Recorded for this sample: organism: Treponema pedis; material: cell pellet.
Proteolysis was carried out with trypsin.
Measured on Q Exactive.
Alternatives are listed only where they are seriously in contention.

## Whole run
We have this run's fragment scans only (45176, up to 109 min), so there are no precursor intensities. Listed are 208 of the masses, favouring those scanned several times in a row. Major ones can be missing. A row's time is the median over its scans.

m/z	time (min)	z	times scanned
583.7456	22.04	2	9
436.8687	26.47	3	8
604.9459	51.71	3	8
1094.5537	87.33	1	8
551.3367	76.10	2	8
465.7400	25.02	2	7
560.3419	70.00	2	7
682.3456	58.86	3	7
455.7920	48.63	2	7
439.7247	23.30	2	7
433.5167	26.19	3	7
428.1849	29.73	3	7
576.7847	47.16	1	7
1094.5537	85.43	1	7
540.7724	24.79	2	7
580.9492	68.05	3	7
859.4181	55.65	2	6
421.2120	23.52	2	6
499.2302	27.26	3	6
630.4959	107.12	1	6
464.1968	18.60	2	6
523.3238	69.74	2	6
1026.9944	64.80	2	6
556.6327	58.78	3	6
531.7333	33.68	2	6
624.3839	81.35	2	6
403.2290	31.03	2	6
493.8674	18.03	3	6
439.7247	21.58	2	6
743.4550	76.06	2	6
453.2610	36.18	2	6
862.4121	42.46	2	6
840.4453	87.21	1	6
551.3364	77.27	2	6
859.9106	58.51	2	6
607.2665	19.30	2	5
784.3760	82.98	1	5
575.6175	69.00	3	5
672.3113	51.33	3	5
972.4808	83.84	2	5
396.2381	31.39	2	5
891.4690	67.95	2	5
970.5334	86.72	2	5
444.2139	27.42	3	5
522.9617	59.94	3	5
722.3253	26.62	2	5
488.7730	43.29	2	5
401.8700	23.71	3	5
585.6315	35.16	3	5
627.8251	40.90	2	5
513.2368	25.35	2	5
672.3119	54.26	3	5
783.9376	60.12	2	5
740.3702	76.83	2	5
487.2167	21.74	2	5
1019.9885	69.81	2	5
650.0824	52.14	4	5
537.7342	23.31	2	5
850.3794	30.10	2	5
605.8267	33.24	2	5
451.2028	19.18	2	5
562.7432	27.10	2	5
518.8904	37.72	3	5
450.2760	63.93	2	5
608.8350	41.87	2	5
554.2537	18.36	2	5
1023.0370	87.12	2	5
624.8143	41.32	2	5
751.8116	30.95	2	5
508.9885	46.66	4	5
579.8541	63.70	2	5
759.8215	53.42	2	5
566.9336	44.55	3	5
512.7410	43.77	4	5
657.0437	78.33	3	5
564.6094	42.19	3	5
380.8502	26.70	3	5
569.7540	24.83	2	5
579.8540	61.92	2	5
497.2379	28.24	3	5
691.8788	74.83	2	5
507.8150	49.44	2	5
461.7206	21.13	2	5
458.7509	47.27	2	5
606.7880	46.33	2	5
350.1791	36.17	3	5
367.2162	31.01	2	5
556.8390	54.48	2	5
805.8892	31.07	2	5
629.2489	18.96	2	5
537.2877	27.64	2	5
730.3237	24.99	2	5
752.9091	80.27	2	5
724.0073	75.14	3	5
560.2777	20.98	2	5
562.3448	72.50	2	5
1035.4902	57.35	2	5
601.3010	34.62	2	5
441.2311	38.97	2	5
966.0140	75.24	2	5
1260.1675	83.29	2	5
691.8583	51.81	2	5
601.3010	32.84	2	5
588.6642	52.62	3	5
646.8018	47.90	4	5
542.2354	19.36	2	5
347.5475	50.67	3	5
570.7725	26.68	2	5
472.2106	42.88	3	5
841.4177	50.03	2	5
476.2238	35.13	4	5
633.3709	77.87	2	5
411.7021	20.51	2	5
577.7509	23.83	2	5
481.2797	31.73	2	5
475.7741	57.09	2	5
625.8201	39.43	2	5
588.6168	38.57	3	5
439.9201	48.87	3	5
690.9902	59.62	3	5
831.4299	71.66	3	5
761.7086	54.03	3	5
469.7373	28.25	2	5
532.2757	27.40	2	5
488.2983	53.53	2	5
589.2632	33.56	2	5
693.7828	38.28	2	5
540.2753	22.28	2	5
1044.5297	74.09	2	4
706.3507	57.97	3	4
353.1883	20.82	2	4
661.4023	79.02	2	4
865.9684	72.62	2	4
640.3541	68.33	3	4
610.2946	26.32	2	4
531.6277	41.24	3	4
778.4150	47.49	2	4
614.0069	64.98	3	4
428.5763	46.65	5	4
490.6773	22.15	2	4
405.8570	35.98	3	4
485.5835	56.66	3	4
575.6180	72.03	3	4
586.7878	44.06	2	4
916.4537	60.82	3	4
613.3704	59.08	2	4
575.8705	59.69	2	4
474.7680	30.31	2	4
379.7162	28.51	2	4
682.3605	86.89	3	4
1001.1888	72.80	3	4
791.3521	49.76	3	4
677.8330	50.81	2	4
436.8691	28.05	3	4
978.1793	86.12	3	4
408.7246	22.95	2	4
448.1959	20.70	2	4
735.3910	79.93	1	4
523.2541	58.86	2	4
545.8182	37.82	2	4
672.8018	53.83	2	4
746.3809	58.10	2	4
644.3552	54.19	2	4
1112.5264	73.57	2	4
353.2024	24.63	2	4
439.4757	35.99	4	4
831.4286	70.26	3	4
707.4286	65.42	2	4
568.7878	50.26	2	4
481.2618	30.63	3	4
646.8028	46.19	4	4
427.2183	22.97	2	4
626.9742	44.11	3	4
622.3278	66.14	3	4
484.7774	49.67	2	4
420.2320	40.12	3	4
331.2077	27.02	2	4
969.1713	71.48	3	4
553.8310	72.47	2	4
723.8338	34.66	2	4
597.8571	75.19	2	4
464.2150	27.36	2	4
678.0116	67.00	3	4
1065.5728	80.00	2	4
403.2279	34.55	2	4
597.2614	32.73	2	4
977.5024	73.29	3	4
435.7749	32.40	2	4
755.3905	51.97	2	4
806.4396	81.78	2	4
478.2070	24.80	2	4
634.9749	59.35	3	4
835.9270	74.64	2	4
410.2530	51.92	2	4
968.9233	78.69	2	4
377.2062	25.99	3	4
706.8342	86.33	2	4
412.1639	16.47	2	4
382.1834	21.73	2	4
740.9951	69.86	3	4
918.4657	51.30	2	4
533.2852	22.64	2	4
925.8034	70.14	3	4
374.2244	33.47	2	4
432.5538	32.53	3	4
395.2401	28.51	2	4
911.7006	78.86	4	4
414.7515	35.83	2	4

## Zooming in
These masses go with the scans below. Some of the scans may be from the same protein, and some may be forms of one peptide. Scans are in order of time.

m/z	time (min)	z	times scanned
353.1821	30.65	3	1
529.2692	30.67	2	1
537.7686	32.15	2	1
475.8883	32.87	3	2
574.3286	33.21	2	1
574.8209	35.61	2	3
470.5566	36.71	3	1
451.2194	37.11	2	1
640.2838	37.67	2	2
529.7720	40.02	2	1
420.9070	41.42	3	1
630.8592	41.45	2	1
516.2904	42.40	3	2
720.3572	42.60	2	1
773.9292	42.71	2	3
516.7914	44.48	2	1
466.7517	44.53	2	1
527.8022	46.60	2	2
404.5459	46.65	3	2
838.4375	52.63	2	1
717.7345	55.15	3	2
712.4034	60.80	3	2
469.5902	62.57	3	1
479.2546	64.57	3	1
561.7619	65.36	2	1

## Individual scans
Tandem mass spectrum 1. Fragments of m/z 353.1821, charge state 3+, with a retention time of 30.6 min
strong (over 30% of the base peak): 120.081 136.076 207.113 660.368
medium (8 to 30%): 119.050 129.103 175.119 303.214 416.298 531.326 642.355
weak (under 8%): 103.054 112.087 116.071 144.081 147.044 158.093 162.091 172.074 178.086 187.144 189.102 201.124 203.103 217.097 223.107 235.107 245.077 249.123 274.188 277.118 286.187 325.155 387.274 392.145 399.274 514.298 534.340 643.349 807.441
Assignments:
  175.119 y1
  303.214 y2
  416.298 y3
  531.326 y4
  660.368 y5
  807.441 y6
  158.093 y1-NH3
  286.187 y2-NH3
  399.274 y3-NH3
  514.298 y4-NH3
  642.355 y5-H2O
  223.107 a2
  207.113 int. SF-CO
  217.097 int. SF-H2O
  235.107 int. SF
  245.077 int. ED
  249.123 int. FE-CO
  277.118 int. FE
  392.145 int. FED
  112.087 imm R-NH3
  120.081 imm F
  136.076 imm Y
Candidate: YSFEDIKR
Probability correct: 0.99

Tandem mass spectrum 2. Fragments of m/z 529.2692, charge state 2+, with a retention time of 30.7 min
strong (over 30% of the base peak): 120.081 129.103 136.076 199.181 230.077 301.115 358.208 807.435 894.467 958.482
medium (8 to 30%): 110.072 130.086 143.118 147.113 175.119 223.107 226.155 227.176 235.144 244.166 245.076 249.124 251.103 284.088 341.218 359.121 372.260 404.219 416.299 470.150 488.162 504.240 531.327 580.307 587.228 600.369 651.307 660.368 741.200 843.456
The same neutral mass as scan 1, at another charge and at about the same time. Recurring here: scan 1's y1, y3, y4, y5 and y6.
Assignments:
  175.119 y1
  416.299 y3
  531.327 y4
  660.368 y5
  807.435 y6
  404.219 y6++
  894.467 y7
  251.103 b2
  223.107 a2
  120.081 imm F
  136.076 imm Y
Candidate: YSFEDIKR
Probability correct: 0.99
Looks chimeric with: LINDAVNGADEVKPK [z=3] - y1 147.113, b2 227.176, y2 244.166, b3 341.218, y3 372.260, y5 600.369, y8 843.456

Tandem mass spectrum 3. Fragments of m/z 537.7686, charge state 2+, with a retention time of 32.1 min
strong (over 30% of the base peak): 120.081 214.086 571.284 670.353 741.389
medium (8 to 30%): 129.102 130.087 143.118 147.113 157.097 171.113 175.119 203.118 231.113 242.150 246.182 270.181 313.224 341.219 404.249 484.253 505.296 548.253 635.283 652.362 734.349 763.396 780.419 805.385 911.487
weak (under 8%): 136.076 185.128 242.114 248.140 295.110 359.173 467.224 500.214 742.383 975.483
Assignments:
  147.113 y1
  246.182 y2
  404.249 y4
  505.296 y5
  652.362 y6
  780.419 y7
  295.110 b2
  129.102 y1-H2O
  130.087 y1-NH3
  763.396 y7-NH3
  231.113 b2-CH4SO
  359.173 b3-CH4SO
  120.081 imm F
Candidate: FM[Oxidation]QFTGTVK
Probability correct: 0.99

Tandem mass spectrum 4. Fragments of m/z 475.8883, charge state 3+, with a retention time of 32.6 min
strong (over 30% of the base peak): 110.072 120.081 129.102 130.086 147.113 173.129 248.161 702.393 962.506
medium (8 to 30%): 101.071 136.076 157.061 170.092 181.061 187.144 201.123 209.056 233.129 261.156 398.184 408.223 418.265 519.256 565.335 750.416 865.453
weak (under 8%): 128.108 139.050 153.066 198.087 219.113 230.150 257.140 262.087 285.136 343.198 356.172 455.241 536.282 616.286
Assignments:
  147.113 y1
  248.161 y2
  418.265 y4
  565.335 y5
  702.393 y6
  865.453 y7
  962.506 y8
  262.087 b2
  129.102 y1-H2O
  130.086 y1-NH3
  230.150 y2-H2O
  201.123 y4-NH3++
  198.087 b2-CH4SO
  219.113 int. FA
  257.140 int. HF-CO
  285.136 int. HF
  356.172 int. HFA
  398.184 int. PYH
  455.241 int. HFAV
  616.286 int. PYHFA
  110.072 imm H
  120.081 imm F
  136.076 imm Y
Candidate: NM[Oxidation]SDPYHFAVTK
Probability correct: 0.99

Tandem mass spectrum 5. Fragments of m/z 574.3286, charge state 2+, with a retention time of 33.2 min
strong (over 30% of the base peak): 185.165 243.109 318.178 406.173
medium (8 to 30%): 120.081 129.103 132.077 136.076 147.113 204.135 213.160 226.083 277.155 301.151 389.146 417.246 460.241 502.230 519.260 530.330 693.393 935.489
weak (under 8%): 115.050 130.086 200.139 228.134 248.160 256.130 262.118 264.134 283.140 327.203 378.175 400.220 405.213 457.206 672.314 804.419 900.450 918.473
Assignments:
  147.113 y1
  204.135 y2
  318.178 y3
  417.246 y4
  530.330 y5
  693.393 y6
  935.489 y8
  213.160 b2
  327.203 b3
  129.103 y1-H2O
  130.086 y1-NH3
  301.151 y3-NH3
  400.220 y4-NH3
  804.419 y7-NH3
  918.473 y8-NH3
  185.165 a2
  200.139 int. IN-CO
  228.134 int. IN
  243.109 int. NQ
  277.155 int. YL
  405.213 int. QYL
  406.173 int. NQY
  519.260 int. INQY
  136.076 imm Y
Candidate: VINQYLVNGK
Probability correct: 0.99

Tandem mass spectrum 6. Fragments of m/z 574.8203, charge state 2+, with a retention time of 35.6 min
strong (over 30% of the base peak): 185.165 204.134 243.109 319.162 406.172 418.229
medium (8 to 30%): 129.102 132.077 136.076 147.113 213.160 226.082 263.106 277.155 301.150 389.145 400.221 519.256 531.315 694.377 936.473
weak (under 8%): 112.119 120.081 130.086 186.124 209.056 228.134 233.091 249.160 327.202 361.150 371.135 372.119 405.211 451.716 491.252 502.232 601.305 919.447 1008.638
Compared with scan 5, the neutral mass is about 0.98 Da heavier. The peaks in common include scan 5's b2, b3, y1 and y2. Moved by the same mass: that scan's y3 to 319.162, y4 to 418.229, y5 to 531.315, y6 to 694.377, y8 to 936.473.
Assignments:
  147.113 y1
  204.134 y2
  319.162 y3
  418.229 y4
  531.315 y5
  694.377 y6
  936.473 y8
  213.160 b2
  327.202 b3
  129.102 y1-H2O
  130.086 y1-NH3
  186.124 y2-H2O
  301.150 y3-H2O
  400.221 y4-H2O
  919.447 y8-NH3
  185.165 a2
  228.134 int. IN
  243.109 int. NQ
  249.160 int. YL-CO
  277.155 int. YL
  405.211 int. QYL
  406.172 int. NQY
  491.252 int. YLVN[Deamidated]
  519.256 int. INQY
  136.076 imm Y
Candidate: VINQYLVN[Deamidated]GK
Probability correct: 0.99

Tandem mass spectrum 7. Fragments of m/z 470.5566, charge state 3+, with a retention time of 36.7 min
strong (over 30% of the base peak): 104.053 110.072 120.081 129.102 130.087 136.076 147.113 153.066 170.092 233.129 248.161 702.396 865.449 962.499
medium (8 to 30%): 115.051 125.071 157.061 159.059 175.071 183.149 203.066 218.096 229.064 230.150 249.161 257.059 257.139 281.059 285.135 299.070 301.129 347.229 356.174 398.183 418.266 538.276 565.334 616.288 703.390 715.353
Against scan 4, the neutral mass is about 16.00 Da lighter. Shared peaks include scan 4's y1, y2, y4, y5, y6 and y7.
Assignments:
  147.113 y1
  248.161 y2
  347.229 y3
  418.266 y4
  565.334 y5
  702.396 y6
  865.449 y7
  129.102 y1-H2O
  130.087 y1-NH3
  230.150 y2-H2O
  229.064 b2-NH3
  218.096 a2
  175.071 int. SD-CO
  203.066 int. SD
  257.139 int. HF-CO
  285.135 int. HF
  301.129 int. YH
  356.174 int. HFA
  398.183 int. PYH
  616.288 int. PYHFA
  715.353 int. PYHFAV
  104.053 imm M
  110.072 imm H
  120.081 imm F
  136.076 imm Y
Candidate: NMSDPYHFAVTK
Probability correct: 0.99

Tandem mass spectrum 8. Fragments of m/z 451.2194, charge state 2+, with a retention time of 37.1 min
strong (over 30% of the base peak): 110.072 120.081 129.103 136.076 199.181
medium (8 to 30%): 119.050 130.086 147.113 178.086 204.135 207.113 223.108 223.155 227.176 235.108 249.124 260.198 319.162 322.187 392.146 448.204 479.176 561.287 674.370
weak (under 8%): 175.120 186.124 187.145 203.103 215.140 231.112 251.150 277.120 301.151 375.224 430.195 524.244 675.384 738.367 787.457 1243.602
Against scan 2, this peptide measures about 156.10 Da lighter. Shifted by that mass: scan 2's y3 to 260.198 (y2 here), y4 to 375.224 (y3 here), y7 to 738.367 (y6 here).
Assignments:
  147.113 y1
  260.198 y2
  375.224 y3
  738.367 y6
  129.103 y1-H2O
  130.086 y1-NH3
  223.108 a2
  392.146 int. FED
  479.176 int. SFED
  120.081 imm F
  136.076 imm Y
Candidate: YSFEDIK
Probability correct: 0.95

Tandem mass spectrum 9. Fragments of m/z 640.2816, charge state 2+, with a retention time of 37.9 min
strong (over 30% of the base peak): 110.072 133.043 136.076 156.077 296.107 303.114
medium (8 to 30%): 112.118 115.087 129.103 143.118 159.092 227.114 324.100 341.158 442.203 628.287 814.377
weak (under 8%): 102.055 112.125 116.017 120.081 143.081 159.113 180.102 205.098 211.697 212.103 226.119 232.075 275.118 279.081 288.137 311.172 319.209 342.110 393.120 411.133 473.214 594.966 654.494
Assignments:
  156.077 y1
  227.114 y2
  341.158 y3
  442.203 y4
  628.287 y5
  814.377 y7
  143.081 b2
  303.114 b3
  115.087 a2
  275.118 a3
  232.075 int. AC[Carbamidomethyl]
  288.137 int. WT
  296.107 int. C[Carbamidomethyl]Y-CO
  324.100 int. C[Carbamidomethyl]Y
  411.133 int. C[Carbamidomethyl]YS
  473.214 int. WTNA
  110.072 imm H
  133.043 imm C(cam)
  136.076 imm Y
  159.092 imm W
Candidate: AAC[Carbamidomethyl]YSVWTNAH
Probability correct: 0.99

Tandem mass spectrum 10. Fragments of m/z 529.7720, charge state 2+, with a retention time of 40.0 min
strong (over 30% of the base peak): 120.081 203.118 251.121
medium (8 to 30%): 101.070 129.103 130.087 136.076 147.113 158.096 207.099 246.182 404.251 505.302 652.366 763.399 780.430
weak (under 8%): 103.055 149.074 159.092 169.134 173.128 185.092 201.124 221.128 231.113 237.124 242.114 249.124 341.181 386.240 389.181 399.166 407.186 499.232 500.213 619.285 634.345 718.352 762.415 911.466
Against scan 3, this peptide measures about 15.99 Da lighter. Recurring here: that scan's y1, y2, y4, y5, y6 and y7.
Assignments:
  147.113 y1
  246.182 y2
  404.251 y4
  505.302 y5
  652.366 y6
  780.430 y7
  911.466 y8
  129.103 y1-H2O
  130.087 y1-NH3
  386.240 y4-H2O
  762.415 y7-H2O
  763.399 y7-NH3
  251.121 a2
  173.128 int. TV-CO
  201.124 int. TV
  221.128 int. FT-CO
  231.113 int. FT-H2O
  249.124 int. FT
  101.070 imm Q
  120.081 imm F
Candidate: FMQFTGTVK
Probability correct: 0.99

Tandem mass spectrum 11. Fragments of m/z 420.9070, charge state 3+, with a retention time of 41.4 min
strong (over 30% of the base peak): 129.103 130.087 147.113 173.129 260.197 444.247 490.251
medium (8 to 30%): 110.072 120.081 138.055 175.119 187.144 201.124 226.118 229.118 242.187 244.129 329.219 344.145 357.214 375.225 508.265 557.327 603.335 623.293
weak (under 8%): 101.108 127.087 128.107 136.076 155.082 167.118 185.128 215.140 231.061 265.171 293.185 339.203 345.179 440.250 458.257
Assignments:
  147.113 y1
  260.197 y2
  375.225 y3
  490.251 y4
  603.335 y5
  201.124 b2
  329.219 b3
  444.247 b4
  557.327 b5
  129.103 y1-H2O
  130.087 y1-NH3
  242.187 y2-H2O
  357.214 y3-H2O
  173.129 a2
  187.144 int. IT-CO
  215.140 int. IT
  229.118 int. DI
  231.061 int. DD
  244.129 int. KD
  344.145 int. IDD
  101.108 imm K
Candidate: SIKDITIDDLK
Probability correct: 0.99

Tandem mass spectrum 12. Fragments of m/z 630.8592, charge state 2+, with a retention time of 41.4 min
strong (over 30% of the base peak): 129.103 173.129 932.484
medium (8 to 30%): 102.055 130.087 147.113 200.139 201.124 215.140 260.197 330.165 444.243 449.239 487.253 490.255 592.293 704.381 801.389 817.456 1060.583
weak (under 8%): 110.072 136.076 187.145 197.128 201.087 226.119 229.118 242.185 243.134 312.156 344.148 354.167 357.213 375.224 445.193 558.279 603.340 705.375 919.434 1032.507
Same neutral mass as scan 11, in a different charge state and at about the same time. The peaks in common include scan 11's b2, b4, y1, y2, y3, y4 and y5.
Assignments:
  147.113 y1
  260.197 y2
  375.224 y3
  490.255 y4
  603.340 y5
  704.381 y6
  817.456 y7
  932.484 y8
  1060.583 y9
  201.124 b2
  444.243 b4
  129.103 y1-H2O
  130.087 y1-NH3
  242.185 y2-H2O
  357.213 y3-H2O
  173.129 a2
  187.145 int. IT-CO
  197.128 int. IT-H2O
  215.140 int. IT
  229.118 int. DI
  312.156 int. DIT-H2O
  330.165 int. DIT
  344.148 int. IDD
  445.193 int. TIDD
Candidate: SIKDITIDDLK
Probability correct: 0.99

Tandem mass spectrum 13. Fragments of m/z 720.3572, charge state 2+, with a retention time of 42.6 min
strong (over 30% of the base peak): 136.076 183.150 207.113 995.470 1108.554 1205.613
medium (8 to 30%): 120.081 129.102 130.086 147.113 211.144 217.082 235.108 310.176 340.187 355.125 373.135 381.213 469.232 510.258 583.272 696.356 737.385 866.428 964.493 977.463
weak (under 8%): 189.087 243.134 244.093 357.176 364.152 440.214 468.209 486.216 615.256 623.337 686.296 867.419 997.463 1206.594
Assignments:
  147.113 y1
  310.176 y2
  381.213 y3
  510.258 y4
  623.337 y5
  737.385 y6
  866.428 y7
  995.470 y8
  1108.554 y9
  1205.613 y10
  235.108 b2
  129.102 y1-H2O
  130.086 y1-NH3
  977.463 y8-H2O
  207.113 a2
  183.150 int. PI-CO
  211.144 int. PI
  243.134 int. IE
  244.093 int. EN
  340.187 int. PIE
  355.125 int. EEN-H2O
  357.176 int. ENI
  364.152 int. EAY
  373.135 int. EEN
  469.232 int. PIEE
  583.272 int. PIEEN
  696.356 int. PIEENI
  136.076 imm Y
Candidate: YAPIEENIEAYK
Probability correct: 0.99

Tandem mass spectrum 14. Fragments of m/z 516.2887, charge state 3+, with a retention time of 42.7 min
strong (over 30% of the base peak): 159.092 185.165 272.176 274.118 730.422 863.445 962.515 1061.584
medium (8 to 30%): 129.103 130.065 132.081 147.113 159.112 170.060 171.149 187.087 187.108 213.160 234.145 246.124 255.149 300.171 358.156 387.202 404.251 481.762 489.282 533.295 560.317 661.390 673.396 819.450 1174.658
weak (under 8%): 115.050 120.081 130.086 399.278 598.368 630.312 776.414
Assignments:
  147.113 y1
  234.145 y2
  404.251 y4
  533.295 y5
  661.390 y6
  776.414 y7
  863.445 y8
  962.515 y9
  481.762 y9++
  1061.584 y10
  1174.658 y11
  187.108 b2
  129.103 y1-H2O
  130.086 y1-NH3
  159.112 a2
  185.165 int. IV-CO
  213.160 int. IV
  246.124 int. SW-CO
  272.176 int. WI-CO
  274.118 int. SW
  300.171 int. WI
  387.202 int. SWI
  159.092 imm W
Candidate: VSWIVVSDKEGLSK
Probability correct: 0.99
Looks chimeric with: GGWGLAINSR [z=2] - b2 115.050, y4 489.282, y5 560.317, y6 673.396, y7 730.422

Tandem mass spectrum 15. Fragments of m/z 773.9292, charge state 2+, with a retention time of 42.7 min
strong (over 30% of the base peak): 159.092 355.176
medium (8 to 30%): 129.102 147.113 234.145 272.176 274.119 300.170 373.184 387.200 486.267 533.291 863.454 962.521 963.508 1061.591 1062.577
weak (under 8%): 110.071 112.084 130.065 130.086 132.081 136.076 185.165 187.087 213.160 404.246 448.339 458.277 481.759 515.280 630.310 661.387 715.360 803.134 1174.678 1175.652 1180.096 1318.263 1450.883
Same neutral mass as scan 14, at another charge and at about the same time. Shared peaks include that scan's y4, y5, y6, y8, y9, y9++, y10 and y11.
Assignments:
  147.113 y1
  234.145 y2
  404.246 y4
  533.291 y5
  661.387 y6
  863.454 y8
  962.521 y9
  481.759 y9++
  1061.591 y10
  1174.678 y11
  373.184 b3
  486.267 b4
  129.102 y1-H2O
  130.086 y1-NH3
  515.280 y5-H2O
  355.176 b3-H2O
  458.277 a4
  185.165 int. IV-CO
  213.160 int. IV
  272.176 int. WI-CO
  274.119 int. SW
  300.170 int. WI
  387.200 int. SWI
  159.092 imm W
Candidate: VSWIVVSDKEGLSK
Probability correct: 0.99

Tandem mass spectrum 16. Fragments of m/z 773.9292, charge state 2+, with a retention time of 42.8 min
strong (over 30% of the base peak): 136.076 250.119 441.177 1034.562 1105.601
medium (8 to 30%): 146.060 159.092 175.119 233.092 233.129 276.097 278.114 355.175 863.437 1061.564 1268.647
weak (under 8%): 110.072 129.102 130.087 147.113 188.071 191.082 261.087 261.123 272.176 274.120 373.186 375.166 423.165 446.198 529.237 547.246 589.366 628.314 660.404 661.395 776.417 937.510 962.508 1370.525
Same precursor as scan 15 and at about the same time. Recurring here: that scan's b3, y1, y6, y8 and y9.
Assignments:
  147.113 y1
  661.395 y6
  776.417 y7
  863.437 y8
  962.508 y9
  1061.564 y10
  373.186 b3
  129.102 y1-H2O
  130.087 y1-NH3
  355.175 b3-H2O
  159.092 imm W
Candidate: VSWIVVSDKEGLSK
Probability correct: 0.90
Looks chimeric with: NYYAPYNATVITR [z=2] - y1 175.119, b2 278.114, b3 441.177, y5 589.366, y6 660.404, y8 937.510, y9 1034.562, y10 1105.601

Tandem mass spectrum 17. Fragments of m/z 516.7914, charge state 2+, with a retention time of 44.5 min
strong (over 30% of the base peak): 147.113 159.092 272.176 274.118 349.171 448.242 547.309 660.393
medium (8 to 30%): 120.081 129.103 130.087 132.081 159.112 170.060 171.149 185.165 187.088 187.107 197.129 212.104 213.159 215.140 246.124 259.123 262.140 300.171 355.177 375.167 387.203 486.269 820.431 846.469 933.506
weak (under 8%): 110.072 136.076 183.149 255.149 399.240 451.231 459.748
Relative to scan 15, this peptide measures about 514.28 Da lighter. Recurring here: scan 15's b4 and y1. Shifted by that mass: that scan's y8 to 349.171 (y3 here), y9 to 448.242 (y4 here), y10 to 547.309 (y5 here), y11 to 660.393 (y6 here).
Assignments:
  147.113 y1
  262.140 y2
  349.171 y3
  448.242 y4
  547.309 y5
  660.393 y6
  846.469 y7
  933.506 y8
  187.107 b2
  486.269 b4
  129.103 y1-H2O
  130.087 y1-NH3
  355.177 b3-H2O
  159.112 a2
  185.165 int. IV-CO
  213.159 int. IV
  246.124 int. SW-CO
  272.176 int. WI-CO
  274.118 int. SW
  300.171 int. WI
  387.203 int. SWI
  399.240 int. WIV
  159.092 imm W
Candidate: VSWIVVSDK
Probability correct: 0.99

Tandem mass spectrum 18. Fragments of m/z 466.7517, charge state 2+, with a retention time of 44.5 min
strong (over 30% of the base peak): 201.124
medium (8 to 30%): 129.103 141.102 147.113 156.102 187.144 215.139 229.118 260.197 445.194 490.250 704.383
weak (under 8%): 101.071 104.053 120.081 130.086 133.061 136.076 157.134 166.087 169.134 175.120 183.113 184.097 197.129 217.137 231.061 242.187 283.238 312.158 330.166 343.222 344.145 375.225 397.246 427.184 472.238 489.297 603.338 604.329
Relative to scan 11, this peptide measures about 328.21 Da lighter. Recurring here: that scan's y1, y2, y3, y4 and y5. Moved by the same mass: that scan's b5 to 229.118 (b2 here).
Assignments:
  147.113 y1
  260.197 y2
  375.225 y3
  490.250 y4
  603.338 y5
  704.383 y6
  229.118 b2
  330.166 b3
  129.103 y1-H2O
  130.086 y1-NH3
  242.187 y2-H2O
  472.238 y4-H2O
  312.158 b3-H2O
  201.124 a2
  187.144 int. IT-CO
  197.129 int. IT-H2O
  215.139 int. IT
  231.061 int. DD
  344.145 int. IDD
  445.194 int. TIDD
Candidate: DITIDDLK
Probability correct: 0.98

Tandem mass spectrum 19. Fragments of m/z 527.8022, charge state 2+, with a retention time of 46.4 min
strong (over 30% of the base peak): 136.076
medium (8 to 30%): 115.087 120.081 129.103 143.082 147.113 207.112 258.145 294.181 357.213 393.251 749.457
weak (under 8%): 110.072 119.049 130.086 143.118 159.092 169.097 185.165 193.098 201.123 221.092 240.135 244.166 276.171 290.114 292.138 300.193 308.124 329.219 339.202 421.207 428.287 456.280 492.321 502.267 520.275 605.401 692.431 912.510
Assignments:
  147.113 y1
  294.181 y2
  393.251 y3
  492.321 y4
  605.401 y5
  692.431 y6
  749.457 y7
  912.510 y8
  143.082 b2
  129.103 y1-H2O
  130.086 y1-NH3
  276.171 y2-H2O
  115.087 a2
  193.098 int. YG-CO
  201.123 int. SL
  221.092 int. YG
  240.135 int. GSL-H2O
  258.145 int. GSL
  290.114 int. YGS-H2O
  300.193 int. SLV
  308.124 int. YGS
  357.213 int. GSLV
  421.207 int. YGSL
  120.081 imm F
  136.076 imm Y
Candidate: AAYGSLVVFK
Probability correct: 0.99

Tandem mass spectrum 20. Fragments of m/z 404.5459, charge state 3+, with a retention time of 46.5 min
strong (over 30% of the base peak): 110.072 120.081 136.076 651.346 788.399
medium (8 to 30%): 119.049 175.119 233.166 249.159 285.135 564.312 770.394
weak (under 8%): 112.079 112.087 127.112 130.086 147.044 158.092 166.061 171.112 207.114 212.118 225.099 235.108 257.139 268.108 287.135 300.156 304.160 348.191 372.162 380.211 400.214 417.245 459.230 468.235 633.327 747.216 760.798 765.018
Assignments:
  175.119 y1
  304.160 y2
  417.245 y3
  564.312 y4
  651.346 y5
  788.399 y6
  468.235 y7++
  158.092 y1-NH3
  287.135 y2-NH3
  400.214 y3-NH3
  633.327 y5-H2O
  770.394 y6-H2O
  459.230 y7-H2O++
  249.159 a2
  207.114 int. SF-CO
  225.099 int. HS
  235.108 int. SF
  257.139 int. FH-CO
  285.135 int. FH
  348.191 int. SFI
  110.072 imm H
  112.087 imm R-NH3
  120.081 imm F
  136.076 imm Y
Candidate: YIFHSFIER
Probability correct: 0.99

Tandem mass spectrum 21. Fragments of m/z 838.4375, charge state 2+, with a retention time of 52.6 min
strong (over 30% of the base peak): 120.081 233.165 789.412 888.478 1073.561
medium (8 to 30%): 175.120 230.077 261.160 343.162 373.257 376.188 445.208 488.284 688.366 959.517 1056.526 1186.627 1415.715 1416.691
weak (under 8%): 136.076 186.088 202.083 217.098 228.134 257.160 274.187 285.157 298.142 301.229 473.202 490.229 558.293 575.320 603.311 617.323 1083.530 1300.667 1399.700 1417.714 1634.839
Assignments:
  175.120 y1
  274.187 y2
  373.257 y3
  488.284 y4
  617.323 y5
  688.366 y6
  789.412 y7
  888.478 y8
  959.517 y9
  1073.561 y10
  1415.715 y13
  261.160 b2
  376.188 b3
  490.229 b4
  603.311 b5
  257.160 y2-NH3
  1056.526 y10-NH3
  473.202 b4-NH3
  233.165 a2
  575.320 a5
  186.088 int. NA
  202.083 int. DN-CO
  228.134 int. NI
  230.077 int. DN
  285.157 int. NAV
  343.162 int. IDN
  120.081 imm F
Candidate: FIDNINAVTAEDVVR
Probability correct: 0.99

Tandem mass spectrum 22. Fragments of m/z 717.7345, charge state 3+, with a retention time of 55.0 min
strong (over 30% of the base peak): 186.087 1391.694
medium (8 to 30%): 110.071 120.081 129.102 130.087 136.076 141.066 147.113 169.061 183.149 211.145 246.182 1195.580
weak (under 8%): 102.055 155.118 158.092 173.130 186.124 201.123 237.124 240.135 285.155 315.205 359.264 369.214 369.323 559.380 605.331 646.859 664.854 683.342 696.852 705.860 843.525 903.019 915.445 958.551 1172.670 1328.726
Assignments:
  147.113 y1
  246.182 y2
  359.264 y3
  559.380 y5
  843.525 y8
  958.551 y9
  1172.670 y11
  186.087 b2
  285.155 b3
  129.102 y1-H2O
  130.087 y1-NH3
  646.859 y12-NH3++
  169.061 b2-NH3
  158.092 a2
  173.130 int. IS-CO
  183.149 int. PL-CO
  201.123 int. IS
  211.145 int. PL
  110.071 imm H
Candidate: ANVPLISM[Oxidation]HTLDNGITVIVK
Probability correct: 0.90

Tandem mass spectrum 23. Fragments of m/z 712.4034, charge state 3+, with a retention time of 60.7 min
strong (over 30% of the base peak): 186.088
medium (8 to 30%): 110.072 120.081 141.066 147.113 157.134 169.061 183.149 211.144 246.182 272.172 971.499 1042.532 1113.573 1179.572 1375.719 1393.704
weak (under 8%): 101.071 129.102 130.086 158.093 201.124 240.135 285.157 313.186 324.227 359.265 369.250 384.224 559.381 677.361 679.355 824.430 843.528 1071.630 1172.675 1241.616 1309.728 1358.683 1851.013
Relative to scan 22, this peptide measures about 15.99 Da lighter. Shared peaks include scan 22's b2, b3, y1, y2, y3, y5, y8 and y11.
Assignments:
  147.113 y1
  246.182 y2
  359.265 y3
  559.381 y5
  843.528 y8
  1071.630 y10
  1172.675 y11
  1309.728 y12
  1851.013 y17
  186.088 b2
  285.157 b3
  129.102 y1-H2O
  130.086 y1-NH3
  169.061 b2-NH3
  158.093 a2
  183.149 int. PL-CO
  201.124 int. IS
  211.144 int. PL
  324.227 int. PLI
  679.355 int. PLISMH
  110.072 imm H
Candidate: ANVPLISMHTLDNGITVIVK
Probability correct: 0.99

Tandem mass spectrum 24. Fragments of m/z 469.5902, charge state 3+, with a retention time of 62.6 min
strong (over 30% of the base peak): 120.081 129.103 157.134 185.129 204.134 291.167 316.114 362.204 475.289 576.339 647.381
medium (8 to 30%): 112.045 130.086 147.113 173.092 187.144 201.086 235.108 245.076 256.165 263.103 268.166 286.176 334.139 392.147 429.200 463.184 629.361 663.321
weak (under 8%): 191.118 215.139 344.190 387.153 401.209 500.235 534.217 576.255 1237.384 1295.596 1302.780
Assignments:
  147.113 y1
  204.134 y2
  291.167 y3
  362.204 y4
  475.289 y5
  576.339 y6
  647.381 y7
  185.129 b2
  129.103 y1-H2O
  130.086 y1-NH3
  344.190 y4-H2O
  173.092 y4-NH3++
  629.361 y7-H2O
  157.134 a2
  187.144 int. TL-CO
  201.086 int. EA
  215.139 int. TL
  235.108 int. FD-CO
  245.076 int. DE
  256.165 int. AIA
  263.103 int. FD
  268.166 int. IAT-H2O
  286.176 int. IAT
  316.114 int. DEA
  334.139 int. AFD
  392.147 int. FDE
  429.200 int. DEAI
  463.184 int. AFDE
  120.081 imm F
Candidate: LAFDEAIATLASGK
Probability correct: 0.99

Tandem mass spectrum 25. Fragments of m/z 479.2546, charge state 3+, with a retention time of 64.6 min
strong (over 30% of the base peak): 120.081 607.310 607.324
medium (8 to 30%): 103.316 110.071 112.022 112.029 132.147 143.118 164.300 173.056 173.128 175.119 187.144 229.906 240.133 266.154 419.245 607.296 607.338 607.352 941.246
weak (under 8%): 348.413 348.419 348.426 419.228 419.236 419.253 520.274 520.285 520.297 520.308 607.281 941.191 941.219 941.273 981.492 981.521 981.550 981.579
Assignments:
  175.119 y1
  419.245 y3
  520.297 y4
  607.324 y5
  173.056 b2
Candidate: DGLESLTLSTMIR
Probability correct: 0.90

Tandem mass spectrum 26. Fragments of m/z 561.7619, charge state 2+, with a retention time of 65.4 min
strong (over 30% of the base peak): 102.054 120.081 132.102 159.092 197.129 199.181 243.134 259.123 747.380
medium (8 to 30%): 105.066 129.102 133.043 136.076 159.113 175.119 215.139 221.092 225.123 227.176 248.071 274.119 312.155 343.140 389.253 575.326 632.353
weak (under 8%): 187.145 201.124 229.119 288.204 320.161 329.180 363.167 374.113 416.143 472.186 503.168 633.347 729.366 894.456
Assignments:
  132.102 y1
  243.134 b2
  225.123 b2-H2O
  312.155 b3-H2O
  472.186 b4-H2O
  102.054 a1
  215.139 a2
  133.043 imm C(cam)
  159.092 imm W
Candidate: EISC[Carbamidomethyl]WSVEL
Probability correct: 0.40
Competing matches: anything else (0.60)

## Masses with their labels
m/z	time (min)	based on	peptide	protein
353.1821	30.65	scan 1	YSFEDIKR	Peptidase M16 domain-containing protein (S5ZSN0)
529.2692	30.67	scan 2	YSFEDIKR	Peptidase M16 domain-containing protein (S5ZSN0)
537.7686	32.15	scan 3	FM[Oxidation]QFTGTVK	Peptidase M16 domain-containing protein (S5ZSN0)
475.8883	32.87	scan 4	NM[Oxidation]SDPYHFAVTK	Peptidase M16 domain-containing protein (S5ZSN0)
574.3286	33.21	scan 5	VINQYLVNGK	Peptidase M16 domain-containing protein (S5ZSN0)
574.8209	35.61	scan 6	VINQYLVN[Deamidated]GK	Peptidase M16 domain-containing protein (S5ZSN0)
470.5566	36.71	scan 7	NMSDPYHFAVTK	Peptidase M16 domain-containing protein (S5ZSN0)
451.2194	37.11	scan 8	YSFEDIK	Peptidase M16 domain-containing protein (S5ZSN0)
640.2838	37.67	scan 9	AAC[Carbamidomethyl]YSVWTNAH	Peptidase M16 domain-containing protein (S5ZSN0)
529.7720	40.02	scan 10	FMQFTGTVK	Peptidase M16 domain-containing protein (S5ZSN0)
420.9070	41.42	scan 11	SIKDITIDDLK	Peptidase M16 domain-containing protein (S5ZSN0)
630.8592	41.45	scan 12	SIKDITIDDLK	Peptidase M16 domain-containing protein (S5ZSN0)
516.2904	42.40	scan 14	VSWIVVSDKEGLSK	Peptidase M16 domain-containing protein (S5ZSN0)
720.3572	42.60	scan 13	YAPIEENIEAYK	Peptidase M16 domain-containing protein (S5ZSN0)
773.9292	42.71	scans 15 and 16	VSWIVVSDKEGLSK	Peptidase M16 domain-containing protein (S5ZSN0)
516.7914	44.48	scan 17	VSWIVVSDK	Peptidase M16 domain-containing protein (S5ZSN0)
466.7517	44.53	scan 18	DITIDDLK	Peptidase M16 domain-containing protein (S5ZSN0)
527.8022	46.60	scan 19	AAYGSLVVFK	Peptidase M16 domain-containing protein (S5ZSN0)
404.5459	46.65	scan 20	YIFHSFIER	ITIH4 of Bos taurus, a contaminant
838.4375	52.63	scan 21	FIDNINAVTAEDVVR	Peptidase M16 domain-containing protein (S5ZSN0)
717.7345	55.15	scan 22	ANVPLISM[Oxidation]HTLDNGITVIVK	Peptidase M16 domain-containing protein (S5ZSN0)
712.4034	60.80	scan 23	ANVPLISMHTLDNGITVIVK	Peptidase M16 domain-containing protein (S5ZSN0)
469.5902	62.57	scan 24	LAFDEAIATLASGK	Peptidase M16 domain-containing protein (S5ZSN0)
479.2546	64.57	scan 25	DGLESLTLSTMIR	Peptidase M16 domain-containing protein (S5ZSN0)
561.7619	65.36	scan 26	EISC[Carbamidomethyl]WSVEL (only a guess)	ITIH4 of Bos taurus, a contaminant, if the peptide is right

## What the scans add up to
- Scans 1, 2, 3, 4, 5, 6, 7, 8, 9, 10, 11, 12, 13, 14, 15, 16, 17, 18, 19, 21, 22, 23, 24 and 25: 16 peptides of Peptidase M16 domain-containing protein (TPE_0594, S5ZSN0, Treponema pedis). These scans cover residues 40-59, 85-97, 102-109, 173-184, 205-215, 321-331, 335-344, 353-366, 390-401, 438-476 and 482-490 of its 491 residues.